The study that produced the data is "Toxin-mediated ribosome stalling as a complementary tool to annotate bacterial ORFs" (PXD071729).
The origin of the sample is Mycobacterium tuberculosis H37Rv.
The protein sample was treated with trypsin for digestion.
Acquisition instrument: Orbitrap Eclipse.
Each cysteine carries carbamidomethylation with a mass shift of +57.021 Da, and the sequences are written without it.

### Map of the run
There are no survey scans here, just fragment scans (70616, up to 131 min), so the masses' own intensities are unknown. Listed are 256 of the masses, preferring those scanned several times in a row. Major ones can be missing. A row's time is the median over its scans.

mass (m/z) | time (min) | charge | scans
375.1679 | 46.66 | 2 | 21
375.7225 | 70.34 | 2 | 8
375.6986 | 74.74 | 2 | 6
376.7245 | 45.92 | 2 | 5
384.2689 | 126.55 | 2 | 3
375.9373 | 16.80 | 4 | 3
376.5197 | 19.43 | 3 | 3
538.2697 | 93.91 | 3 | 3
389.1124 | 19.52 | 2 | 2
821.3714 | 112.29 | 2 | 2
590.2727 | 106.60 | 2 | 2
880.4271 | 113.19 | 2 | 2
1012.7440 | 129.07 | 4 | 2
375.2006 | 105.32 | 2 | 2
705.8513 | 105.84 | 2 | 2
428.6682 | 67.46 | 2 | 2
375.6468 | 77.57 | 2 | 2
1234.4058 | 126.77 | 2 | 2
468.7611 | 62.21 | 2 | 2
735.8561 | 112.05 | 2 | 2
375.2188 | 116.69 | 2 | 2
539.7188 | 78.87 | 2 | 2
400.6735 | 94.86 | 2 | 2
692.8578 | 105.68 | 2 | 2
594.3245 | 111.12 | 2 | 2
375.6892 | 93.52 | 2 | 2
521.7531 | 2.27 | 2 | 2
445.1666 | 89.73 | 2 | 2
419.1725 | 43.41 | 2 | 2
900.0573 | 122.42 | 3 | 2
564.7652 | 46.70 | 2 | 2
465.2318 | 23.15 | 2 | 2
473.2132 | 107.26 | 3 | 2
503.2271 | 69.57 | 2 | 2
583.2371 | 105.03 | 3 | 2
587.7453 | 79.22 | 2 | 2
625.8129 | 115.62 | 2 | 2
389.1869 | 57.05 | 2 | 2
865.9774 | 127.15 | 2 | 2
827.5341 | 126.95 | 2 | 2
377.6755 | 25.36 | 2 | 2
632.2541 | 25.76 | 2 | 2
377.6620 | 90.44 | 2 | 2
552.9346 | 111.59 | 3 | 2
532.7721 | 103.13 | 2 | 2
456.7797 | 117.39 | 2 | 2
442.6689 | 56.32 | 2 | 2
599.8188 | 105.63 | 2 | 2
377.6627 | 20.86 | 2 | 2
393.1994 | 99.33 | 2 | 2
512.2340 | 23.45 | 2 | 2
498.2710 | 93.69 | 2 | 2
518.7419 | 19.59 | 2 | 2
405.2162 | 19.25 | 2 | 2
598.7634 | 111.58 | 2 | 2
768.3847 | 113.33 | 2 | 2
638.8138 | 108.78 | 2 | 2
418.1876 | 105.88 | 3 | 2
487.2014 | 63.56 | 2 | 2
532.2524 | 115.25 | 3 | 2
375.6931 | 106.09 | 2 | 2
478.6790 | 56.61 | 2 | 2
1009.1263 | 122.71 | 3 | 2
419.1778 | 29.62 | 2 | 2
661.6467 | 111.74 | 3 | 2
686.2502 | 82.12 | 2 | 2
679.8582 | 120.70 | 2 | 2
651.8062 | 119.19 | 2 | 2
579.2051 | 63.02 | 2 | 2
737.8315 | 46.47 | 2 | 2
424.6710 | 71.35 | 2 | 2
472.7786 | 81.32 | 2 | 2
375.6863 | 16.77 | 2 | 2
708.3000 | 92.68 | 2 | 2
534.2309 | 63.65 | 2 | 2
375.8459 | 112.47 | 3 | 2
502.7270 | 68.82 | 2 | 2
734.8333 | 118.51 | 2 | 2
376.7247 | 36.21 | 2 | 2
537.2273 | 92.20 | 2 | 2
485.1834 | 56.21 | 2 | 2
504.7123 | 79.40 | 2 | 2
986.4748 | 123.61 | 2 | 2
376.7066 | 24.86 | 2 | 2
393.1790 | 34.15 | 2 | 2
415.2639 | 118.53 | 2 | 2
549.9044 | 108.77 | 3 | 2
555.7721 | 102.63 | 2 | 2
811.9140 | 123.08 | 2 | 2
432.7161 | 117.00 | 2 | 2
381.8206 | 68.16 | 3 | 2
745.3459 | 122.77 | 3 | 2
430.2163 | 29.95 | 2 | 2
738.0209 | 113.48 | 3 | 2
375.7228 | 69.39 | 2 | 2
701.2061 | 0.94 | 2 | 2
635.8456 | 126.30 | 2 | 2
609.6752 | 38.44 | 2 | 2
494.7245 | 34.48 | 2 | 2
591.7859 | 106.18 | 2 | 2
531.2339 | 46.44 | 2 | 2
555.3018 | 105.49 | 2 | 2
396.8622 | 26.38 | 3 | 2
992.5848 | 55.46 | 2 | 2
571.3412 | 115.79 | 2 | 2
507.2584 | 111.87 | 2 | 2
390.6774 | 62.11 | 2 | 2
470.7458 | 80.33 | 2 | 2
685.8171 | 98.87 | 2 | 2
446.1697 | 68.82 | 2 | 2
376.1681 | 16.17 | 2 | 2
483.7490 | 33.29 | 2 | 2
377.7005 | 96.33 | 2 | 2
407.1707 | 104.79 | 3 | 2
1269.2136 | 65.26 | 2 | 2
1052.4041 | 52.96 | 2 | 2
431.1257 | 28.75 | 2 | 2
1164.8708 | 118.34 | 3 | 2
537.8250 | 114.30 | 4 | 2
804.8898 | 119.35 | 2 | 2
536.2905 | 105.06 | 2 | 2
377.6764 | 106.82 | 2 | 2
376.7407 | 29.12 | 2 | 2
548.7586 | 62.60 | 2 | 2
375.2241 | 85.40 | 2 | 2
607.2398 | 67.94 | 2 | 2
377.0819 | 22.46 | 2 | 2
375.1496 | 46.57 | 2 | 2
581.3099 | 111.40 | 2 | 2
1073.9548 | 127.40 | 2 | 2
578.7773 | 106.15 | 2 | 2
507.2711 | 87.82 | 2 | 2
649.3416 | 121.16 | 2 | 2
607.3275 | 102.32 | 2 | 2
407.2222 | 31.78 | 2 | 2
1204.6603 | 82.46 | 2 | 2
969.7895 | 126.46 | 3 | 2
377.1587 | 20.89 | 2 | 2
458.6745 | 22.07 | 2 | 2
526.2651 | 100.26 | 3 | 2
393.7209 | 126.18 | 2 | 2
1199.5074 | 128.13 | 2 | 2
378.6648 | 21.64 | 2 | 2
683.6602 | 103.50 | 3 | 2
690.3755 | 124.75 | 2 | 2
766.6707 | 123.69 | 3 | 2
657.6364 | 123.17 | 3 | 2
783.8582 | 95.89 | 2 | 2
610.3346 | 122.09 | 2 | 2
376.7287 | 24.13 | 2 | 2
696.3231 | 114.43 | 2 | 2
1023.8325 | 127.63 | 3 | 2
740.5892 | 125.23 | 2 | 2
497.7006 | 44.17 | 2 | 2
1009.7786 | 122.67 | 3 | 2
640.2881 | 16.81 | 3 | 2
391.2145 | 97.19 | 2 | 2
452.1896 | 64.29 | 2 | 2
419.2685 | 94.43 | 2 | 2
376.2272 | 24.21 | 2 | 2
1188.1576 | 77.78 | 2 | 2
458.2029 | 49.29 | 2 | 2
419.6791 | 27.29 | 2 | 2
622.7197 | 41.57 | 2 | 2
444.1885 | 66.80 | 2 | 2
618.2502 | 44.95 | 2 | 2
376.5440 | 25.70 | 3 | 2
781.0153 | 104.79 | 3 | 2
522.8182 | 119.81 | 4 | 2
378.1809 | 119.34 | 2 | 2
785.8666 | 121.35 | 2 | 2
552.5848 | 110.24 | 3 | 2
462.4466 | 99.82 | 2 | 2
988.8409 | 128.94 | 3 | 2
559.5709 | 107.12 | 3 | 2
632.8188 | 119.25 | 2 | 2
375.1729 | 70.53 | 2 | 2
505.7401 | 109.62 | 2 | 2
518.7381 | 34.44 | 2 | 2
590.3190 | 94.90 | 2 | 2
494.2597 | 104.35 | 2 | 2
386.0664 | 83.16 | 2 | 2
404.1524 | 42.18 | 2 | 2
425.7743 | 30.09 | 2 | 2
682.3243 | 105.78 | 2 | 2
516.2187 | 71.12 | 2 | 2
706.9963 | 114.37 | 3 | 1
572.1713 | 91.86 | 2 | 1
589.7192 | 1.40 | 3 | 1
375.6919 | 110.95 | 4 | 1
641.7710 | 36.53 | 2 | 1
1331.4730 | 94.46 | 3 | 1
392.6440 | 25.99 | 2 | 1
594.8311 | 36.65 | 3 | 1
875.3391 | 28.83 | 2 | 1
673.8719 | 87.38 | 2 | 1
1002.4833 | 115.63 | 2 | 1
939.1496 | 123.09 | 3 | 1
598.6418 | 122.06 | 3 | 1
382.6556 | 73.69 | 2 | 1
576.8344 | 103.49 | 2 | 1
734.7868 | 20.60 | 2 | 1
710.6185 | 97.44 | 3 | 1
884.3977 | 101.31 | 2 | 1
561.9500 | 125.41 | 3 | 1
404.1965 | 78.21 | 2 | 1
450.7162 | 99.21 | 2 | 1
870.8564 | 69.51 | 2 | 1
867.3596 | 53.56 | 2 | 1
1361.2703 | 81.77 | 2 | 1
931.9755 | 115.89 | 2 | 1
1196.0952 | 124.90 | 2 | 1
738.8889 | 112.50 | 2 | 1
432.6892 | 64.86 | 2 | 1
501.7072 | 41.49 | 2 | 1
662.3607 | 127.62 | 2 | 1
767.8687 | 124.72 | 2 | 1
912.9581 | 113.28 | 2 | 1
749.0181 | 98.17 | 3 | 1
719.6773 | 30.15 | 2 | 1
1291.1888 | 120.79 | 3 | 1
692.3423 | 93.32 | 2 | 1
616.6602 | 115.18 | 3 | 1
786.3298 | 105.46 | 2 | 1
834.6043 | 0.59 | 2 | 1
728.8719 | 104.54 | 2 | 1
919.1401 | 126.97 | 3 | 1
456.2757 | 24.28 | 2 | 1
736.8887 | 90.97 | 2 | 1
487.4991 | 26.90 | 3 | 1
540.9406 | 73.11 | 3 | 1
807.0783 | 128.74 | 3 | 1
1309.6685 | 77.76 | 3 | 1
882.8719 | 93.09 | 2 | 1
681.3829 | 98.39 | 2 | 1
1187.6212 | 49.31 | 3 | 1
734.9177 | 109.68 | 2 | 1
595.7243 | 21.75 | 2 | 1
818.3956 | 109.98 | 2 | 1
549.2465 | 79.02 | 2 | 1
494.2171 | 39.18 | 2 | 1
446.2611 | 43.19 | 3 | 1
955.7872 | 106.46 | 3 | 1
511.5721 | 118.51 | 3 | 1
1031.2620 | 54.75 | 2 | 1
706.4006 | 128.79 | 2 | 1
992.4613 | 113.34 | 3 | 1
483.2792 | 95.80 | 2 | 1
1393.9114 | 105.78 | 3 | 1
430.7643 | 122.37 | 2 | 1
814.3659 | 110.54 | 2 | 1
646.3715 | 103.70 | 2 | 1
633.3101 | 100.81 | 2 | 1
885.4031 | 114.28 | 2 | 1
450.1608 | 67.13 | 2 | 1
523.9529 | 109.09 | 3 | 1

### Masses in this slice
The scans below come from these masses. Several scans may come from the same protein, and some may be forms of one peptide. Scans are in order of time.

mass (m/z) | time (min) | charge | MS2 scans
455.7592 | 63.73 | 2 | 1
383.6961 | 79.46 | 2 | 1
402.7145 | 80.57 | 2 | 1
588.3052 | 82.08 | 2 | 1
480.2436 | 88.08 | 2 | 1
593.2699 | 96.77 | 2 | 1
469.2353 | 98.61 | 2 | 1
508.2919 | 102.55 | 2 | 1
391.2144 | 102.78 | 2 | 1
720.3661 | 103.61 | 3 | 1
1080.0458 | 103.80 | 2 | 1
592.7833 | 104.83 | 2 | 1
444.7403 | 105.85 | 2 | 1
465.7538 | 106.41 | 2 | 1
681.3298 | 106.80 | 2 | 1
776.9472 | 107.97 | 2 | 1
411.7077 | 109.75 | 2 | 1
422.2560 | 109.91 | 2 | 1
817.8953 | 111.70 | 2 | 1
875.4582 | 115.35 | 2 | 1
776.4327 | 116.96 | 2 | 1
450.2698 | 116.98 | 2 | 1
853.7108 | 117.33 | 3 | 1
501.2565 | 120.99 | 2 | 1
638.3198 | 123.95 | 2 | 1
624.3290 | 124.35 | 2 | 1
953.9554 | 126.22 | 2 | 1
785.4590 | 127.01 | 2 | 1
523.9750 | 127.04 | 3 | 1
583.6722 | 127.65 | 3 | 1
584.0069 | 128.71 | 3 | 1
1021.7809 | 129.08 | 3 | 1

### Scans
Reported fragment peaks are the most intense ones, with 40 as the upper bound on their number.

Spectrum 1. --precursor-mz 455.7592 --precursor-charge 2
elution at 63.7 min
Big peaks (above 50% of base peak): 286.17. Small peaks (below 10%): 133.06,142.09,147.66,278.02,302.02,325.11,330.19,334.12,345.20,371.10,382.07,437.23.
Assignments: none made
Match: [-17.0265]-QQVQAVVR
Confidence: uncertain
Protein: Probable membrane protein (Rv0686, I6XVZ6), if the peptide is right

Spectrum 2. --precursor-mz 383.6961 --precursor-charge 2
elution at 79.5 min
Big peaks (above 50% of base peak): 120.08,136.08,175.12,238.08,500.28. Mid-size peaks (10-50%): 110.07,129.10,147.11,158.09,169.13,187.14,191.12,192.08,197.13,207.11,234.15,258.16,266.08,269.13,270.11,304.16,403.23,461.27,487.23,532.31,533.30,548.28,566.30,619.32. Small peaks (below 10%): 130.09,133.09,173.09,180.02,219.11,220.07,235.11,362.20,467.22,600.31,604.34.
Assignments:
m/z 120.08: immonium F
m/z 158.09: y1-17
m/z 175.12: y1
m/z 191.12: a2
m/z 219.11: b2
m/z 487.23: b6-18
m/z 548.28: y6
m/z 619.32: y7
Match: FAAASGSR
Confidence: probable
Protein: Long-chain-fatty-acid--CoA ligase FadD13 (fadD12, O06831)

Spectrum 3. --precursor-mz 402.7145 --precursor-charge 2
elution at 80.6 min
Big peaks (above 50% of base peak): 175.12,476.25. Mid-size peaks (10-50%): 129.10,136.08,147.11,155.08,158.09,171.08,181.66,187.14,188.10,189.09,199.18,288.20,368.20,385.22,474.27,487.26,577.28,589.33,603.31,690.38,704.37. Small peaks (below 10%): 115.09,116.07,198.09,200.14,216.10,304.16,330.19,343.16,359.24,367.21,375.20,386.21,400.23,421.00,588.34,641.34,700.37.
Assignments:
m/z 158.09: y1-17
m/z 175.12: y1
m/z 188.10: a2
m/z 198.09: b2-18
m/z 216.10: b2
m/z 304.16: y2
m/z 375.20: y3
m/z 476.25: y4
m/z 589.33: y5
m/z 690.38: y6
Match: NTLTAER
Confidence: secure
Protein: Probable acyl-CoA dehydrogenase FadE6 (fadE6, P95228)

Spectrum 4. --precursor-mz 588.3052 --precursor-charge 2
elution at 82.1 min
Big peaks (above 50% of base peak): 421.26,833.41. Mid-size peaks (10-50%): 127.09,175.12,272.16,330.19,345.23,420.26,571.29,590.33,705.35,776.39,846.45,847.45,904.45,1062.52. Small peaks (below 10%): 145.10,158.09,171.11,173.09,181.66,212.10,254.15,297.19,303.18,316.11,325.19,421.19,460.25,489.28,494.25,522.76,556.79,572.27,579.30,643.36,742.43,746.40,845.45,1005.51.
Assignments:
m/z 145.10: TA-28 internal
m/z 158.09: y1-17
m/z 171.11: b2
m/z 173.09: TA internal
m/z 175.12: y1
m/z 254.15: b3-18
m/z 272.16: b3
m/z 303.18: y3
m/z 325.19: b4-18
m/z 489.28: y5
m/z 494.25: y11-18^2
m/z 522.76: y12-18^2
m/z 579.30: parent-18^2
m/z 590.33: y6
m/z 705.35: y7
m/z 776.39: y8
m/z 833.41: y9
m/z 904.45: y10
m/z 1005.51: y11
m/z 1062.52: y12
Match: IGTAGADTSVGAR
Confidence: secure
Protein: Uncharacterized protein (Rv0613c, I6Y897)

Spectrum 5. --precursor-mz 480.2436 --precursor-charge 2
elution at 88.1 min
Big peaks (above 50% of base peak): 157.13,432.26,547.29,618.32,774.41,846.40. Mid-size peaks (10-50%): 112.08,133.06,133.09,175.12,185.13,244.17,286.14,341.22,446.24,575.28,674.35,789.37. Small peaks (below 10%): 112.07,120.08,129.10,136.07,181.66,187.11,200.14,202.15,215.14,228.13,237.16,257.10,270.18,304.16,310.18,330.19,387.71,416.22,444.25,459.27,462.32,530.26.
Assignments:
m/z 175.12: y1
m/z 286.14: b3
m/z 304.16: y2
m/z 446.24: y4
m/z 575.28: y5
m/z 674.35: y6
m/z 789.37: y7
m/z 846.40: y8
Match: IGDVEAAER
Confidence: secure
Protein: Uncharacterized protein (Rv0613c, I6Y897)

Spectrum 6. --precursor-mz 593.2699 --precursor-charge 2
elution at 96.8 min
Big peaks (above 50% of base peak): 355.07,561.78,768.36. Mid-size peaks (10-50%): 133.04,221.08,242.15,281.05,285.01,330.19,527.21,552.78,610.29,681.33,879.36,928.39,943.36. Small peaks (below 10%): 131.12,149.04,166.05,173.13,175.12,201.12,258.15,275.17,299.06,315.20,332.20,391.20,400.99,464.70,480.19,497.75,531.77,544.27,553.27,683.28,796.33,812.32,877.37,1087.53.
Assignments:
m/z 133.04: immonium C(cam)
m/z 175.12: y1
m/z 258.15: b3
m/z 464.70: y8^2
m/z 610.29: y5
m/z 681.33: y6
m/z 768.36: y7
m/z 928.39: y8
Match: SGLCSASNAYR
Confidence: secure
Protein: Uncharacterized protein Rv2297 (Rv2297, P9WLD9)

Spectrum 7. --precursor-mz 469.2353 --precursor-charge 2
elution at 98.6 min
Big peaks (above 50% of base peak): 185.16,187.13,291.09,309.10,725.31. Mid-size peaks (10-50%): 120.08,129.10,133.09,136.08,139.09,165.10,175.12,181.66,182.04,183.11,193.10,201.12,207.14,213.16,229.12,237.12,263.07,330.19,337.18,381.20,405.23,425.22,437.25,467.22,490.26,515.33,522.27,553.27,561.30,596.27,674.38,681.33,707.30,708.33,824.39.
Assignments:
m/z 136.08: immonium Y
m/z 175.12: y1
m/z 185.16: a2
m/z 213.16: b2
m/z 467.22: y3
m/z 596.27: y4
m/z 707.30: y5-18
m/z 725.31: y5
m/z 824.39: y6
Match: LVEEYER
Confidence: secure
Protein: ATP-dependent RNA helicase DeaD (deaD, P9WH05)

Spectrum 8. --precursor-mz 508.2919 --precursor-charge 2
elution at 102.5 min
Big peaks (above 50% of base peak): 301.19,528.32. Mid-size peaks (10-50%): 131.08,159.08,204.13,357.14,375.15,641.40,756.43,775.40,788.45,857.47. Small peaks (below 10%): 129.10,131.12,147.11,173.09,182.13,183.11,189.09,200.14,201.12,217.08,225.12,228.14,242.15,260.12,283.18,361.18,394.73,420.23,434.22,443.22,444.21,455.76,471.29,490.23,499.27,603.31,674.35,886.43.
Assignments:
m/z 129.10: y1-18
m/z 147.11: y1
m/z 200.14: a2
m/z 228.14: b2
m/z 394.73: y8^2
m/z 788.45: y8
Match: QVPSSVSAIK
Confidence: uncertain
Protein: tRNA pseudouridine synthase B (truB, P9WHP7), if the peptide is right
Likely also present: SATDIGGLPGK/2 at m/z 508.27, with b2 159.08, y2 204.13, b3 260.12, y3 301.19, b4 375.15, y5 471.29, y6 528.32, y7 641.40, y8 756.43, y9 857.47

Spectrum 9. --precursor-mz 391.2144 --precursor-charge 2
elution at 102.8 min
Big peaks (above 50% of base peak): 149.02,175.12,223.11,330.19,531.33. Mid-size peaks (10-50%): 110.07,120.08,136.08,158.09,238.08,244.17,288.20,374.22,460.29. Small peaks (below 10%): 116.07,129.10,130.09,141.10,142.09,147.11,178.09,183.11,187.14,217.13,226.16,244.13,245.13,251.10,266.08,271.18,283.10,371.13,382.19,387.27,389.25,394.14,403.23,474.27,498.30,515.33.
Assignments:
m/z 136.08: immonium Y
m/z 158.09: y1-17
m/z 175.12: y1
m/z 223.11: a2
m/z 244.13: AAT internal
m/z 251.10: b2
m/z 271.18: y2-17
m/z 288.20: y2
m/z 389.25: y3
m/z 460.29: y4
m/z 531.33: y5
Match: SYAATIR
Confidence: secure
Protein: tRNA pseudouridine synthase B (truB, P9WHP7)

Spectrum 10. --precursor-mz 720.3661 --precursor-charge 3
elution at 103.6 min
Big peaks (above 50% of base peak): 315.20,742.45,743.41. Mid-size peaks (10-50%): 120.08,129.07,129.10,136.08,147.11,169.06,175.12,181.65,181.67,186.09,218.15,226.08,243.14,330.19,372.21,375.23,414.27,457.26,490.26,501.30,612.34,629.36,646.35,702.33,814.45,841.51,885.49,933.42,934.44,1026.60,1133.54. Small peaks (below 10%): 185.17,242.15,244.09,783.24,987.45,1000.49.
Assignments:
m/z 129.10: y1-18
m/z 147.11: y1
m/z 218.15: y2
m/z 242.15: y5-18^2
m/z 315.20: y3
m/z 414.27: y4
m/z 501.30: y5
m/z 612.34: y6-17
m/z 629.36: y6
m/z 742.45: y7
m/z 841.51: y8
m/z 933.42: b9
m/z 1026.60: y10
Match: LGQTTSTEDAEGQVLQSVPAK
Confidence: secure
Protein: tRNA pseudouridine synthase B (truB, P9WHP7)

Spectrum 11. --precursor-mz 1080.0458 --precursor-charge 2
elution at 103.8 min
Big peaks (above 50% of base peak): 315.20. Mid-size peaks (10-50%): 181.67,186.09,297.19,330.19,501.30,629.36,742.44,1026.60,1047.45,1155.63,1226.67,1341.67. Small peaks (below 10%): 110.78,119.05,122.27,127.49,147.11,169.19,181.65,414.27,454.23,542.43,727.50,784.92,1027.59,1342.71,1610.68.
The same neutral mass as scan 10, at another charge and at about the same time. Shared peaks include that scan's y1, y3, y4, y5, y6, y7 and y10.
Assignments:
m/z 147.11: y1
m/z 186.09: GQ internal
m/z 297.19: y3-18
m/z 315.20: y3
m/z 414.27: y4
m/z 501.30: y5
m/z 629.36: y6
m/z 742.44: y7
m/z 1026.60: y10
m/z 1155.63: y11
m/z 1226.67: y12
Match: LGQTTSTEDAEGQVLQSVPAK
Confidence: probable
Protein: tRNA pseudouridine synthase B (truB, P9WHP7)

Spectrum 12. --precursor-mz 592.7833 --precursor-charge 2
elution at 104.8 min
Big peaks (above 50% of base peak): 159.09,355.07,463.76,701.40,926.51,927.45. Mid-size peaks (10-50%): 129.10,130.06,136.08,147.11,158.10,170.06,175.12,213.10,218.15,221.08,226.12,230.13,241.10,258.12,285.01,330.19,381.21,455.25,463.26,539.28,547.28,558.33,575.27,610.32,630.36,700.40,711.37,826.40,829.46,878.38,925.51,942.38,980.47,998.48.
Assignments:
m/z 129.10: y1-18
m/z 136.08: immonium Y
m/z 147.11: y1
m/z 159.09: immonium W
m/z 218.15: y2
m/z 230.13: a2
m/z 258.12: b2
m/z 381.21: y3
m/z 539.28: y5
m/z 610.32: y6
m/z 711.37: y7
m/z 826.40: y8
m/z 927.45: y9
m/z 980.47: y10-18
m/z 998.48: y10
Match: WATDTASAYAK
Confidence: secure
Protein: Probable acyl-CoA dehydrogenase FadE6 (fadE6, P95228)

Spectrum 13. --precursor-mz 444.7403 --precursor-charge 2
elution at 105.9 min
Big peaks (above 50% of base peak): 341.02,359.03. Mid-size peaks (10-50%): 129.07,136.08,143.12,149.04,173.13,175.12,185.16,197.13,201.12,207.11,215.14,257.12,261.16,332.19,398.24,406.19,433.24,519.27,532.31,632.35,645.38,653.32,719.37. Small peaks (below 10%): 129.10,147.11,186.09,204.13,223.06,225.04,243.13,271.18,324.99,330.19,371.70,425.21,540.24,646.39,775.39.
Assignments:
m/z 129.07: b2
m/z 175.12: y1
m/z 257.12: b3
m/z 406.19: y3
m/z 519.27: y4
m/z 632.35: y5
Match: AGQLICAR
Confidence: secure
Protein: Uncharacterized protein (Rv0613c, I6Y897)

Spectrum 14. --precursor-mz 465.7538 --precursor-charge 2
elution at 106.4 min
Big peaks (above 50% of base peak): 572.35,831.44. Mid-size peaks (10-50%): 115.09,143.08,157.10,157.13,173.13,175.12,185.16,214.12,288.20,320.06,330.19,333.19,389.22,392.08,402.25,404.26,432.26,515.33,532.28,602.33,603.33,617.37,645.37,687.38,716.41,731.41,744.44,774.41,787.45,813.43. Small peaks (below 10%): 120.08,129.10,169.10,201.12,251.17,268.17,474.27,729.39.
Assignments:
m/z 129.10: a2
m/z 157.10: b2
m/z 175.12: y1
m/z 288.20: y2
m/z 402.25: y3
m/z 515.33: y4
m/z 572.35: y5
m/z 687.38: y6
m/z 774.41: y7
m/z 813.43: y8-18
m/z 831.44: y8
Match: VGSDGINIR
Confidence: secure
Protein: tRNA (guanine-N(7)-)-methyltransferase (trmB, P9WFY9)

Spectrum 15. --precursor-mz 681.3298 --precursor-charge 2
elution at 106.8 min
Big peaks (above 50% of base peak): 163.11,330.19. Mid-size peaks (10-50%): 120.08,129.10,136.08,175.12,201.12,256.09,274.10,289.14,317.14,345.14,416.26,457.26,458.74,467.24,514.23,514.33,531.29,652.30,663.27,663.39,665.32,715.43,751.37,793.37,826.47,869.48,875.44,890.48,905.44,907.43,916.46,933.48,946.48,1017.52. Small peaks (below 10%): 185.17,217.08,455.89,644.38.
Assignments:
m/z 175.12: y1
m/z 256.09: b3-18
m/z 274.10: b3
m/z 345.14: b4
m/z 416.26: y3
m/z 531.29: y4
m/z 644.38: y5
m/z 875.44: y7
m/z 946.48: y8
m/z 1017.52: y9
Match: ASDAAACALDLQR
Confidence: secure
Protein: Uncharacterized protein Rv0891c (Rv0891c, P9WMV1) (or a close relative)

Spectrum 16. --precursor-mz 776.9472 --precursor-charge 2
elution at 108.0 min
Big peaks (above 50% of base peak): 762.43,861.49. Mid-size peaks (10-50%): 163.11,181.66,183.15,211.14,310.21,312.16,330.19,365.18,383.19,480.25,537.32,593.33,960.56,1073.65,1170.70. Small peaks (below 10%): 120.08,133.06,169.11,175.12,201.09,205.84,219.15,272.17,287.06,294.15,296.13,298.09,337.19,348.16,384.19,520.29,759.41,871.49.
Assignments:
m/z 175.12: y1
m/z 183.15: PL-28 internal
m/z 211.14: PL internal
m/z 272.17: y2
m/z 294.15: b3-18
m/z 310.21: PLV internal
m/z 312.16: b3
m/z 365.18: b4-18
m/z 383.19: b4
m/z 480.25: b5
m/z 520.29: y5-17
m/z 537.32: y5
m/z 593.33: b6
m/z 762.43: y7
m/z 861.49: y8
m/z 871.49: b9-17
m/z 960.56: y9
m/z 1073.65: y10
m/z 1170.70: y11
Match: [-17.0265]-QLSAPLVVPQPPAPR
Confidence: secure
Protein: Mycosin-5 (mycP5, O53945)

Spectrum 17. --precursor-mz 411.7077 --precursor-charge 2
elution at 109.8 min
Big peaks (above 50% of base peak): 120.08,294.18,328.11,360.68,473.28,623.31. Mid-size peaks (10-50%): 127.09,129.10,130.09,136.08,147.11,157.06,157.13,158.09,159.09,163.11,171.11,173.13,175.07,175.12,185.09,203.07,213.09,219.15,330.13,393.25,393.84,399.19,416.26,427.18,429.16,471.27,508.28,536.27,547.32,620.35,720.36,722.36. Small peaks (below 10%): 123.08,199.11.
Assignments:
m/z 120.08: immonium F
m/z 129.10: y1-18
m/z 130.09: y1-17
m/z 147.11: y1
m/z 171.11: a2
m/z 199.11: b2
m/z 294.18: y2
m/z 328.11: PDD internal
m/z 330.13: DDV internal
m/z 360.68: y6^2
m/z 393.25: y3
m/z 427.18: PDDV internal
m/z 429.16: b4
m/z 508.28: y4
m/z 623.31: y5
m/z 720.36: y6
Match: TPDDVFK with an M+1 precursor
Confidence: probable
Competing matches: SDFGQIR, outside chance
Protein: Glutamine synthetase (glnA1, P9WN39)

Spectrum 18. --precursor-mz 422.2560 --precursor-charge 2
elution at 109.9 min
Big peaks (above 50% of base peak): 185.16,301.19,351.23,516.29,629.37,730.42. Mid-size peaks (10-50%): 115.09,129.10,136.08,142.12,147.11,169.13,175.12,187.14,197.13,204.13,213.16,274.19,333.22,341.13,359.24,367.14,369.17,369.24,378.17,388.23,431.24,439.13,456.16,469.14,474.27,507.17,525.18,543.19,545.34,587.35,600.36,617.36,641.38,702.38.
Assignments:
m/z 175.12: y1
m/z 187.14: a2
m/z 197.13: b2-18
m/z 274.19: y2
m/z 388.23: y3
m/z 516.29: y4
m/z 629.37: y5
m/z 730.42: y6
Match: LTIQNVR
Confidence: secure
Protein: Uncharacterized protein Rv0479c (Rv0479c, P9WKV7)
Likely also present: AADLDLAR/2 at m/z 422.73, with y3 359.24, y4 474.27, y5 587.35, y6 702.38

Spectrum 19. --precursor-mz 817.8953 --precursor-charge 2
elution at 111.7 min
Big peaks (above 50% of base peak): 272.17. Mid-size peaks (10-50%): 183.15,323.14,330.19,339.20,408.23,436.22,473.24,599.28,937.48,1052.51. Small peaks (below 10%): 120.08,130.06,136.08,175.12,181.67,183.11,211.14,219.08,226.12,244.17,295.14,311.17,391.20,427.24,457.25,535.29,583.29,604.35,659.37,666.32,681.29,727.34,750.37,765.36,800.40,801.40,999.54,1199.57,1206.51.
Assignments:
m/z 120.08: immonium F
m/z 175.12: y1
m/z 183.15: PI-28 internal
m/z 211.14: PI internal
m/z 226.12: QP internal
m/z 272.17: y2
m/z 295.14: a3
m/z 323.14: b3
m/z 339.20: PLQ internal
m/z 408.23: a4
m/z 436.22: b4
m/z 473.24: PIFD internal
m/z 583.29: b5
m/z 599.28: y5
m/z 681.29: b6-17
m/z 727.34: y6
m/z 937.48: y8
m/z 1052.51: y9
m/z 1199.57: y10
Match: [-17.0265]-QNPIFDPLQPDDPR
Confidence: secure
Protein: Mycosin-5 (mycP5, O53945)

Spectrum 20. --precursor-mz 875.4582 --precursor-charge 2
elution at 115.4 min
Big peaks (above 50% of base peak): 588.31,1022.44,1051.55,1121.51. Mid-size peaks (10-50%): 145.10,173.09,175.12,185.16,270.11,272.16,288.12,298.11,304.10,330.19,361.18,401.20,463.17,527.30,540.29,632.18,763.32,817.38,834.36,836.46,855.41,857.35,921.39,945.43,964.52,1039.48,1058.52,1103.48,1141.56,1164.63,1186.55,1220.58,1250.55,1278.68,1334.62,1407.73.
Assignments:
m/z 145.10: a2
m/z 173.09: b2
m/z 175.12: y1
m/z 272.16: b3
m/z 836.46: y7
m/z 964.52: y8
m/z 1051.55: y9
m/z 1164.63: y10
m/z 1278.68: y11
m/z 1407.73: y12
Match: TAVAENISQSYIQVAR
Confidence: secure
Protein: ATP-dependent RNA helicase DeaD (deaD, P9WH05)

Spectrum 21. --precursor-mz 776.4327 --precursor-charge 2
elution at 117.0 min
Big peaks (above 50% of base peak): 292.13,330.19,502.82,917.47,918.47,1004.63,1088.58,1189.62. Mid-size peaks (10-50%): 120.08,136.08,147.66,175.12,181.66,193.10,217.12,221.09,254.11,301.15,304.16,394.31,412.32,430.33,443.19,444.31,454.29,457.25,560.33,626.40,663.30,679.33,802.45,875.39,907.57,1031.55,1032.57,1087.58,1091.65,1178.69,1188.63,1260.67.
Assignments:
m/z 120.08: immonium F
m/z 175.12: y1
m/z 443.19: b4-18
m/z 454.29: y9^2
m/z 502.82: y10^2
m/z 626.40: y6
m/z 907.57: y9
m/z 1004.63: y10
m/z 1091.65: y11
m/z 1178.69: y12
m/z 1189.62: b12-18
Match: [+42.0106]-SFPSSPPALPAIVAR
Confidence: probable
Protein: Possible phosphotransferase (Rv3817, O07806)
Likely also present: GYAATGIDGSVAAIER/2 at m/z 775.89, with b2 221.09, b3 292.13, y2 304.16, y8 802.45, y9 917.47, y11 1087.58, y12 1188.63

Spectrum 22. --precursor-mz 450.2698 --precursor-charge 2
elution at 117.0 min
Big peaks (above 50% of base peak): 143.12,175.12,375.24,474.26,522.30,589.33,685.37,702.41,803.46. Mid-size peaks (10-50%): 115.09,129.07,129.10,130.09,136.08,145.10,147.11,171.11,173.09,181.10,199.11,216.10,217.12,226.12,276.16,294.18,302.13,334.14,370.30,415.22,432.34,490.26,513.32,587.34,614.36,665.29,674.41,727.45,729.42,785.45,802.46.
Assignments:
m/z 145.10: a2
m/z 173.09: b2
m/z 175.12: y1
m/z 513.32: y4
m/z 614.36: y5
m/z 727.45: y6
Match: TALTPQLR
Confidence: probable
Protein: Uncharacterized membrane protein Rv3691 (Rv3691, O69659)

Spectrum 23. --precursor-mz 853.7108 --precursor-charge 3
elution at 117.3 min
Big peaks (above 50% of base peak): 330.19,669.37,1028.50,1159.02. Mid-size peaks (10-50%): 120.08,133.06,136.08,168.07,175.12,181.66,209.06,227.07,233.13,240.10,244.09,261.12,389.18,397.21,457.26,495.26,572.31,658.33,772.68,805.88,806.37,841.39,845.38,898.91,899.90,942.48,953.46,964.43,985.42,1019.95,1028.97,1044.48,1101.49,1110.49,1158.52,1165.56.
Assignments:
m/z 136.08: immonium Y
m/z 175.12: y1
m/z 227.07: b2-17
m/z 233.13: PY-28 internal
m/z 244.09: b2
m/z 261.12: PY internal
m/z 389.18: QPY internal
m/z 457.26: y4-18
m/z 495.26: PPQAT internal
m/z 572.31: y5
m/z 669.37: y6
m/z 772.68: y21^3
m/z 805.88: y15^2
m/z 841.39: y16^2
m/z 898.91: y17^2
m/z 964.43: y18^2
m/z 1019.95: y19-17^2
m/z 1028.50: y10
m/z 1101.49: y20-17^2
m/z 1158.52: y21^2
m/z 1159.02: y21^2 iso1
m/z 1165.56: y11
Match: DQPYQMDATSEQHSSGQPPQATR
Confidence: probable
Protein: Esterase Rv3036c (TB22.2, I6YF08)

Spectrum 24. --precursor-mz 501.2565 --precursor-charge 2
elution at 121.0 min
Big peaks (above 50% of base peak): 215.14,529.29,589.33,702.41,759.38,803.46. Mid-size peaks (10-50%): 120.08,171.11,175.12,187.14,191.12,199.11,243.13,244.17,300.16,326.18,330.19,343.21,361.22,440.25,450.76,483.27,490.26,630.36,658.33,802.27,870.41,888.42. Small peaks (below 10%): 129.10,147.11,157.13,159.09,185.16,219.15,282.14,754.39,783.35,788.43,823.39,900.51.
Assignments:
m/z 159.09: immonium W
m/z 175.12: y1
m/z 215.14: a2
m/z 243.13: b2
m/z 326.18: y3-17
m/z 343.21: y3
m/z 529.29: y4
m/z 658.33: y5
m/z 759.38: y6
m/z 870.41: y7-18
m/z 888.42: y7
Match: LETEWPAR
Confidence: secure
Protein: Uncharacterized protein (Rv0613c, I6Y897)

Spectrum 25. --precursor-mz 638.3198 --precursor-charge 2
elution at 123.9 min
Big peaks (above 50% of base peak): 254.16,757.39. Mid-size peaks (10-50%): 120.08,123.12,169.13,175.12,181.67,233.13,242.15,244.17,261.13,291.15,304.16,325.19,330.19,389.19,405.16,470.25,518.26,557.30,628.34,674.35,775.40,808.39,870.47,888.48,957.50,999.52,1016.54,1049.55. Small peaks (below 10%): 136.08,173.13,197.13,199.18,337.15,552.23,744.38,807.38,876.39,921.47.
Assignments:
m/z 120.08: immonium F
m/z 175.12: y1
m/z 470.25: y9-18^2
m/z 557.30: y5
m/z 628.34: y6
m/z 757.39: y7
m/z 870.47: y8
m/z 957.50: y9
Match: GGGFSLEAPEGVR
Confidence: secure
Protein: DUF779 domain-containing protein (Rv0459, O53744)
Likely also present: M[+15.9949]LQLTGVVDER/2 at m/z 638.83, with b2 261.13, y2 304.16, b3 389.19, y4 518.26, y6 674.35, y7 775.40, y8 888.48, y9 1016.54

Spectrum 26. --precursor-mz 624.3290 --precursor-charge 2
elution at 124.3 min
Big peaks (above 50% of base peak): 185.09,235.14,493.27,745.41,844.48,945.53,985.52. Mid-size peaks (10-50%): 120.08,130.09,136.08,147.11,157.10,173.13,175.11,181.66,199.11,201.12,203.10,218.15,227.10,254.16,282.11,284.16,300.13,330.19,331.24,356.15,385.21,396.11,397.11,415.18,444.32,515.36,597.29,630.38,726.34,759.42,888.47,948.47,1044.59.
Assignments:
m/z 130.09: y1-17
m/z 136.08: immonium Y
m/z 147.11: y1
m/z 235.14: a2
m/z 331.24: y3
m/z 356.15: PEE internal
m/z 385.21: EAAL internal
m/z 493.27: y9^2
m/z 630.38: y6
m/z 759.42: y7
m/z 888.47: y8
m/z 985.52: y9
Match: VYPEEVEAALK
Confidence: secure
Protein: Medium/long-chain-fatty-acid--CoA/3-oxocholest-4-en-26-oate--CoA ligase (fadD19, P9WQ51)
Likely also present: TTVTVDDALLAK/2 at m/z 623.85, with b2 203.10, y2 218.15, y4 444.32, y5 515.36, y7 745.41, y8 844.48, y9 945.53, y10 1044.59

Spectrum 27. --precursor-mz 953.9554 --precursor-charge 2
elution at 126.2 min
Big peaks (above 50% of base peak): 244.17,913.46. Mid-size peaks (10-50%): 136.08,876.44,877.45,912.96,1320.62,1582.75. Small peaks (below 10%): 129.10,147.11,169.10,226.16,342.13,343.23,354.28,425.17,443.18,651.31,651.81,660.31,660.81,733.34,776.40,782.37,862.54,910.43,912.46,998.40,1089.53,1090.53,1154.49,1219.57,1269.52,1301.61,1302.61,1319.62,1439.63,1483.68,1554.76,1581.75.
Assignments:
m/z 136.08: immonium Y
m/z 910.43: y18^2
m/z 998.40: y9
m/z 1154.49: y11
m/z 1269.52: y12
m/z 1439.63: y14
Match: SLPAVGIDGVYAACDADGR
Confidence: probable
Protein: tRNA pseudouridine synthase B (truB, P9WHP7)

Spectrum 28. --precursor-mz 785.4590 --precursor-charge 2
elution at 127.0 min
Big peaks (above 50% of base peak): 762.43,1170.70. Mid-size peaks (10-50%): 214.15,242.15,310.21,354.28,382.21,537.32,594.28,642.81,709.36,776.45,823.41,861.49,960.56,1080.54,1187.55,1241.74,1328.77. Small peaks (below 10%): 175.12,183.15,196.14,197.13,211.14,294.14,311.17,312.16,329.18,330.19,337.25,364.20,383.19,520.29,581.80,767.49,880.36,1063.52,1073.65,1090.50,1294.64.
Against scan 16, the neutral mass is about 17.02 Da heavier. Recurring here: that scan's y1, y5, y7, y8, y9, y10 and y11. Moved by the same mass: that scan's b3 to 329.18.
Assignments:
m/z 175.12: y1
m/z 183.15: PL-28 internal
m/z 197.13: VP internal
m/z 211.14: PL internal
m/z 214.15: a2
m/z 242.15: b2
m/z 310.21: PLV internal
m/z 311.17: b3-18
m/z 312.16: b3-17
m/z 329.18: b3
m/z 382.21: b4-18
m/z 383.19: b4-17
m/z 520.29: y5-17
m/z 537.32: y5
m/z 762.43: y7
m/z 776.45: parent-18^2
m/z 861.49: y8
m/z 960.56: y9
m/z 1073.65: y10
m/z 1170.70: y11
m/z 1241.74: y12
m/z 1328.77: y13
Match: QLSAPLVVPQPPAPR
Confidence: secure
Protein: Mycosin-5 (mycP5, O53945)
Likely also present: LENNEFNVVDVGSLNGTYVNR/3 at m/z 785.05, with y6 709.36, y7 823.41, y10 1080.54, y12 1294.64

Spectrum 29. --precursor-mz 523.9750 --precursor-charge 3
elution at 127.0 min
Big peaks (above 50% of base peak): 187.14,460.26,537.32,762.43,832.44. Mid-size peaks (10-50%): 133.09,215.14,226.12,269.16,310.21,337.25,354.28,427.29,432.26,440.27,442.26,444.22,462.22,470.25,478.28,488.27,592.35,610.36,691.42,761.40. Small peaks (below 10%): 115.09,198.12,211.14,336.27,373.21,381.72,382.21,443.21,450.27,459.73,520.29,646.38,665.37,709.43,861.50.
The same neutral mass as scan 28, at another charge and at about the same time. Shared peaks include that scan's y5, y7 and y8.
Assignments:
m/z 269.16: y5^2
m/z 310.21: PLV internal
m/z 373.21: y7-17^2
m/z 381.72: y7^2
m/z 382.21: b4-18
m/z 440.27: y4
m/z 520.29: y5-17
m/z 537.32: y5
m/z 592.35: b6-18
m/z 610.36: b6
m/z 665.37: y6
m/z 691.42: b7-18
m/z 709.43: b7
m/z 762.43: y7
m/z 861.50: y8
Match: QLSAPLVVPQPPAPR
Confidence: probable
Protein: Mycosin-5 (mycP5, O53945)

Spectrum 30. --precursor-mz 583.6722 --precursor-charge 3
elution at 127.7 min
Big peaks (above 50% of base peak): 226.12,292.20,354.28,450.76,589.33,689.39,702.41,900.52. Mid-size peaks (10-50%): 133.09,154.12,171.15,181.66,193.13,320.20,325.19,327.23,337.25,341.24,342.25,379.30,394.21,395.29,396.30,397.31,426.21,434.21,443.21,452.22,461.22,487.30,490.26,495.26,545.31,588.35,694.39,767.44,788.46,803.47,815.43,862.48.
Assignments:
m/z 487.30: y4
m/z 588.35: y5
m/z 689.39: y6
m/z 694.39: b9
m/z 788.46: y7
m/z 862.48: b11
Match: LGVGAGAPAPAVVTTIAQR
Confidence: probable
Protein: Uncharacterized membrane protein Rv3691 (Rv3691, O69659)

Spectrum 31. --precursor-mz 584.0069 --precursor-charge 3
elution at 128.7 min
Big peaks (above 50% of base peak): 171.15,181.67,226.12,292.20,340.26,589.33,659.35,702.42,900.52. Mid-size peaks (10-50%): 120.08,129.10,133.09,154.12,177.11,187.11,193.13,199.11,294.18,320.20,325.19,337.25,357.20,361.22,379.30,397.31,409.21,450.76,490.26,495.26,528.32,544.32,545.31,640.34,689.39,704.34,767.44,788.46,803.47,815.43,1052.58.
Assignments:
m/z 528.32: y10^2
m/z 689.39: y6
m/z 788.46: y7
Match: LGVGAGAPAPAVVTTIAQR with an M+1 precursor
Confidence: uncertain
Protein: Uncharacterized membrane protein Rv3691 (Rv3691, O69659), if the peptide is right

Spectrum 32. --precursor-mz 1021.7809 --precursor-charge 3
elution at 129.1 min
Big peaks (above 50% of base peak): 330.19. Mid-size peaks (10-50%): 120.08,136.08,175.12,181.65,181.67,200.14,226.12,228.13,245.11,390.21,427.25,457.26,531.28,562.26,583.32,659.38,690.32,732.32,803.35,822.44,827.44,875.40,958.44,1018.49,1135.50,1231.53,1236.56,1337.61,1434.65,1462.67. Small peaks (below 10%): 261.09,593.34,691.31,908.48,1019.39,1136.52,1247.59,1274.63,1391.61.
Assignments:
m/z 136.08: immonium Y
m/z 175.12: y1
m/z 200.14: a2
m/z 228.13: b2
m/z 390.21: y4
m/z 562.26: y6
m/z 690.32: y7
m/z 875.40: y9
m/z 958.44: y10-64
m/z 1019.39: b9
m/z 1135.50: y11
m/z 1231.53: b11
m/z 1236.56: y12
m/z 1337.61: y13
Match: NLCTNDDGELVMEAYTTLM[+15.9949]GQQGDGSAR with an M+1 precursor
Confidence: probable
Protein: UPF0336 protein Rv0637 (Rv0637, P9WFJ9)

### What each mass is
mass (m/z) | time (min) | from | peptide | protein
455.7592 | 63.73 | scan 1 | [-17.0265]-QQVQAVVR (uncertain) | Probable membrane protein (I6XVZ6), if the peptide is right
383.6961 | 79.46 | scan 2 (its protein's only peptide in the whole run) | FAAASGSR | fadD12 (rests on one peptide)
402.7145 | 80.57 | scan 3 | NTLTAER | fadE6
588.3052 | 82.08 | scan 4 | IGTAGADTSVGAR | Uncharacterized protein (I6Y897)
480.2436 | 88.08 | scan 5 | IGDVEAAER | Uncharacterized protein (I6Y897)
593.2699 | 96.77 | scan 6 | SGLCSASNAYR | Rv2297
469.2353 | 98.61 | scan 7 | LVEEYER | deaD
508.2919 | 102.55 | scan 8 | QVPSSVSAIK (uncertain) | truB, if the peptide is right
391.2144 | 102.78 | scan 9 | SYAATIR | truB
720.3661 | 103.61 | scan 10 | LGQTTSTEDAEGQVLQSVPAK | truB
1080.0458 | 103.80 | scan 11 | LGQTTSTEDAEGQVLQSVPAK | truB
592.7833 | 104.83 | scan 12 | WATDTASAYAK | fadE6
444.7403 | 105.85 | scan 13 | AGQLICAR | Uncharacterized protein (I6Y897)
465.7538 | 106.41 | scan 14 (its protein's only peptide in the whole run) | VGSDGINIR | trmB (rests on one peptide)
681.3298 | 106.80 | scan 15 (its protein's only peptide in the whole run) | ASDAAACALDLQR | Rv0891c (or a close relative) (rests on one peptide)
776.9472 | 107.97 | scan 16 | [-17.0265]-QLSAPLVVPQPPAPR | mycP5
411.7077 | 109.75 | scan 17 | TPDDVFK with an M+1 precursor | glnA1
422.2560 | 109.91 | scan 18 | LTIQNVR | Rv0479c
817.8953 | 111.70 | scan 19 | [-17.0265]-QNPIFDPLQPDDPR | mycP5
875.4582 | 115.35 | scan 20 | TAVAENISQSYIQVAR | deaD
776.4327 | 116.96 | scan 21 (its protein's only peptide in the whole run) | [+42.0106]-SFPSSPPALPAIVAR | Possible phosphotransferase (O07806) (rests on one peptide)
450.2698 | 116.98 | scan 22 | TALTPQLR | Rv3691
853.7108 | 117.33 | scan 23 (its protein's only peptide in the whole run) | DQPYQMDATSEQHSSGQPPQATR | TB22.2 (rests on one peptide)
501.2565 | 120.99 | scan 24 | LETEWPAR | Uncharacterized protein (I6Y897)
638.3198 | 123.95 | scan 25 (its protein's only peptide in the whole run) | GGGFSLEAPEGVR | DUF779 domain-containing protein (O53744) (rests on one peptide)
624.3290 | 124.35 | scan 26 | VYPEEVEAALK | fadD19
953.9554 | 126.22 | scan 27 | SLPAVGIDGVYAACDADGR | truB
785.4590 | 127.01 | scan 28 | QLSAPLVVPQPPAPR | mycP5
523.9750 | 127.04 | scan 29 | QLSAPLVVPQPPAPR | mycP5
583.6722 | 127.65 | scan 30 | LGVGAGAPAPAVVTTIAQR | Rv3691
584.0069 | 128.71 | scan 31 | LGVGAGAPAPAVVTTIAQR with an M+1 precursor (uncertain) | Rv3691, if the peptide is right
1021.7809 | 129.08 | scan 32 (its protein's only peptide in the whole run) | NLCTNDDGELVMEAYTTLM[+15.9949]GQQGDGSAR with an M+1 precursor | Rv0637 (rests on one peptide)

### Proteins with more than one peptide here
- Scans 3 and 12: 2 peptides of Probable acyl-CoA dehydrogenase FadE6 (fadE6, P95228). These scans cover residues 228-238 and 583-589 of its 731 residues.
- Scans 4, 5, 13 and 24: 4 peptides of Uncharacterized protein (Rv0613c, I6Y897). These scans cover residues 47-54, 174-186, 377-385 and 601-608 of its 855 residues.
- Scans 7 and 20: 2 peptides of ATP-dependent RNA helicase DeaD (deaD, P9WH05). These scans cover residues 221-236 and 411-417 of its 563 residues.
- Scans 9, 10, 11 and 27: 3 peptides of tRNA pseudouridine synthase B (truB, P9WHP7). These scans cover residues 69-96 and 254-272 of its 298 residues. Scan 8 may belong here too.
- Scans 16, 19, 28 and 29: 2 peptides of Mycosin-5 (mycP5, O53945). These scans cover residues 375-388 and 535-549 of its 585 residues.
- Scans 22 and 30: 2 peptides of Uncharacterized membrane protein Rv3691 (Rv3691, O69659). These scans cover residues 127-134 and 323-341 of its 381 residues. Scan 31 may belong here too.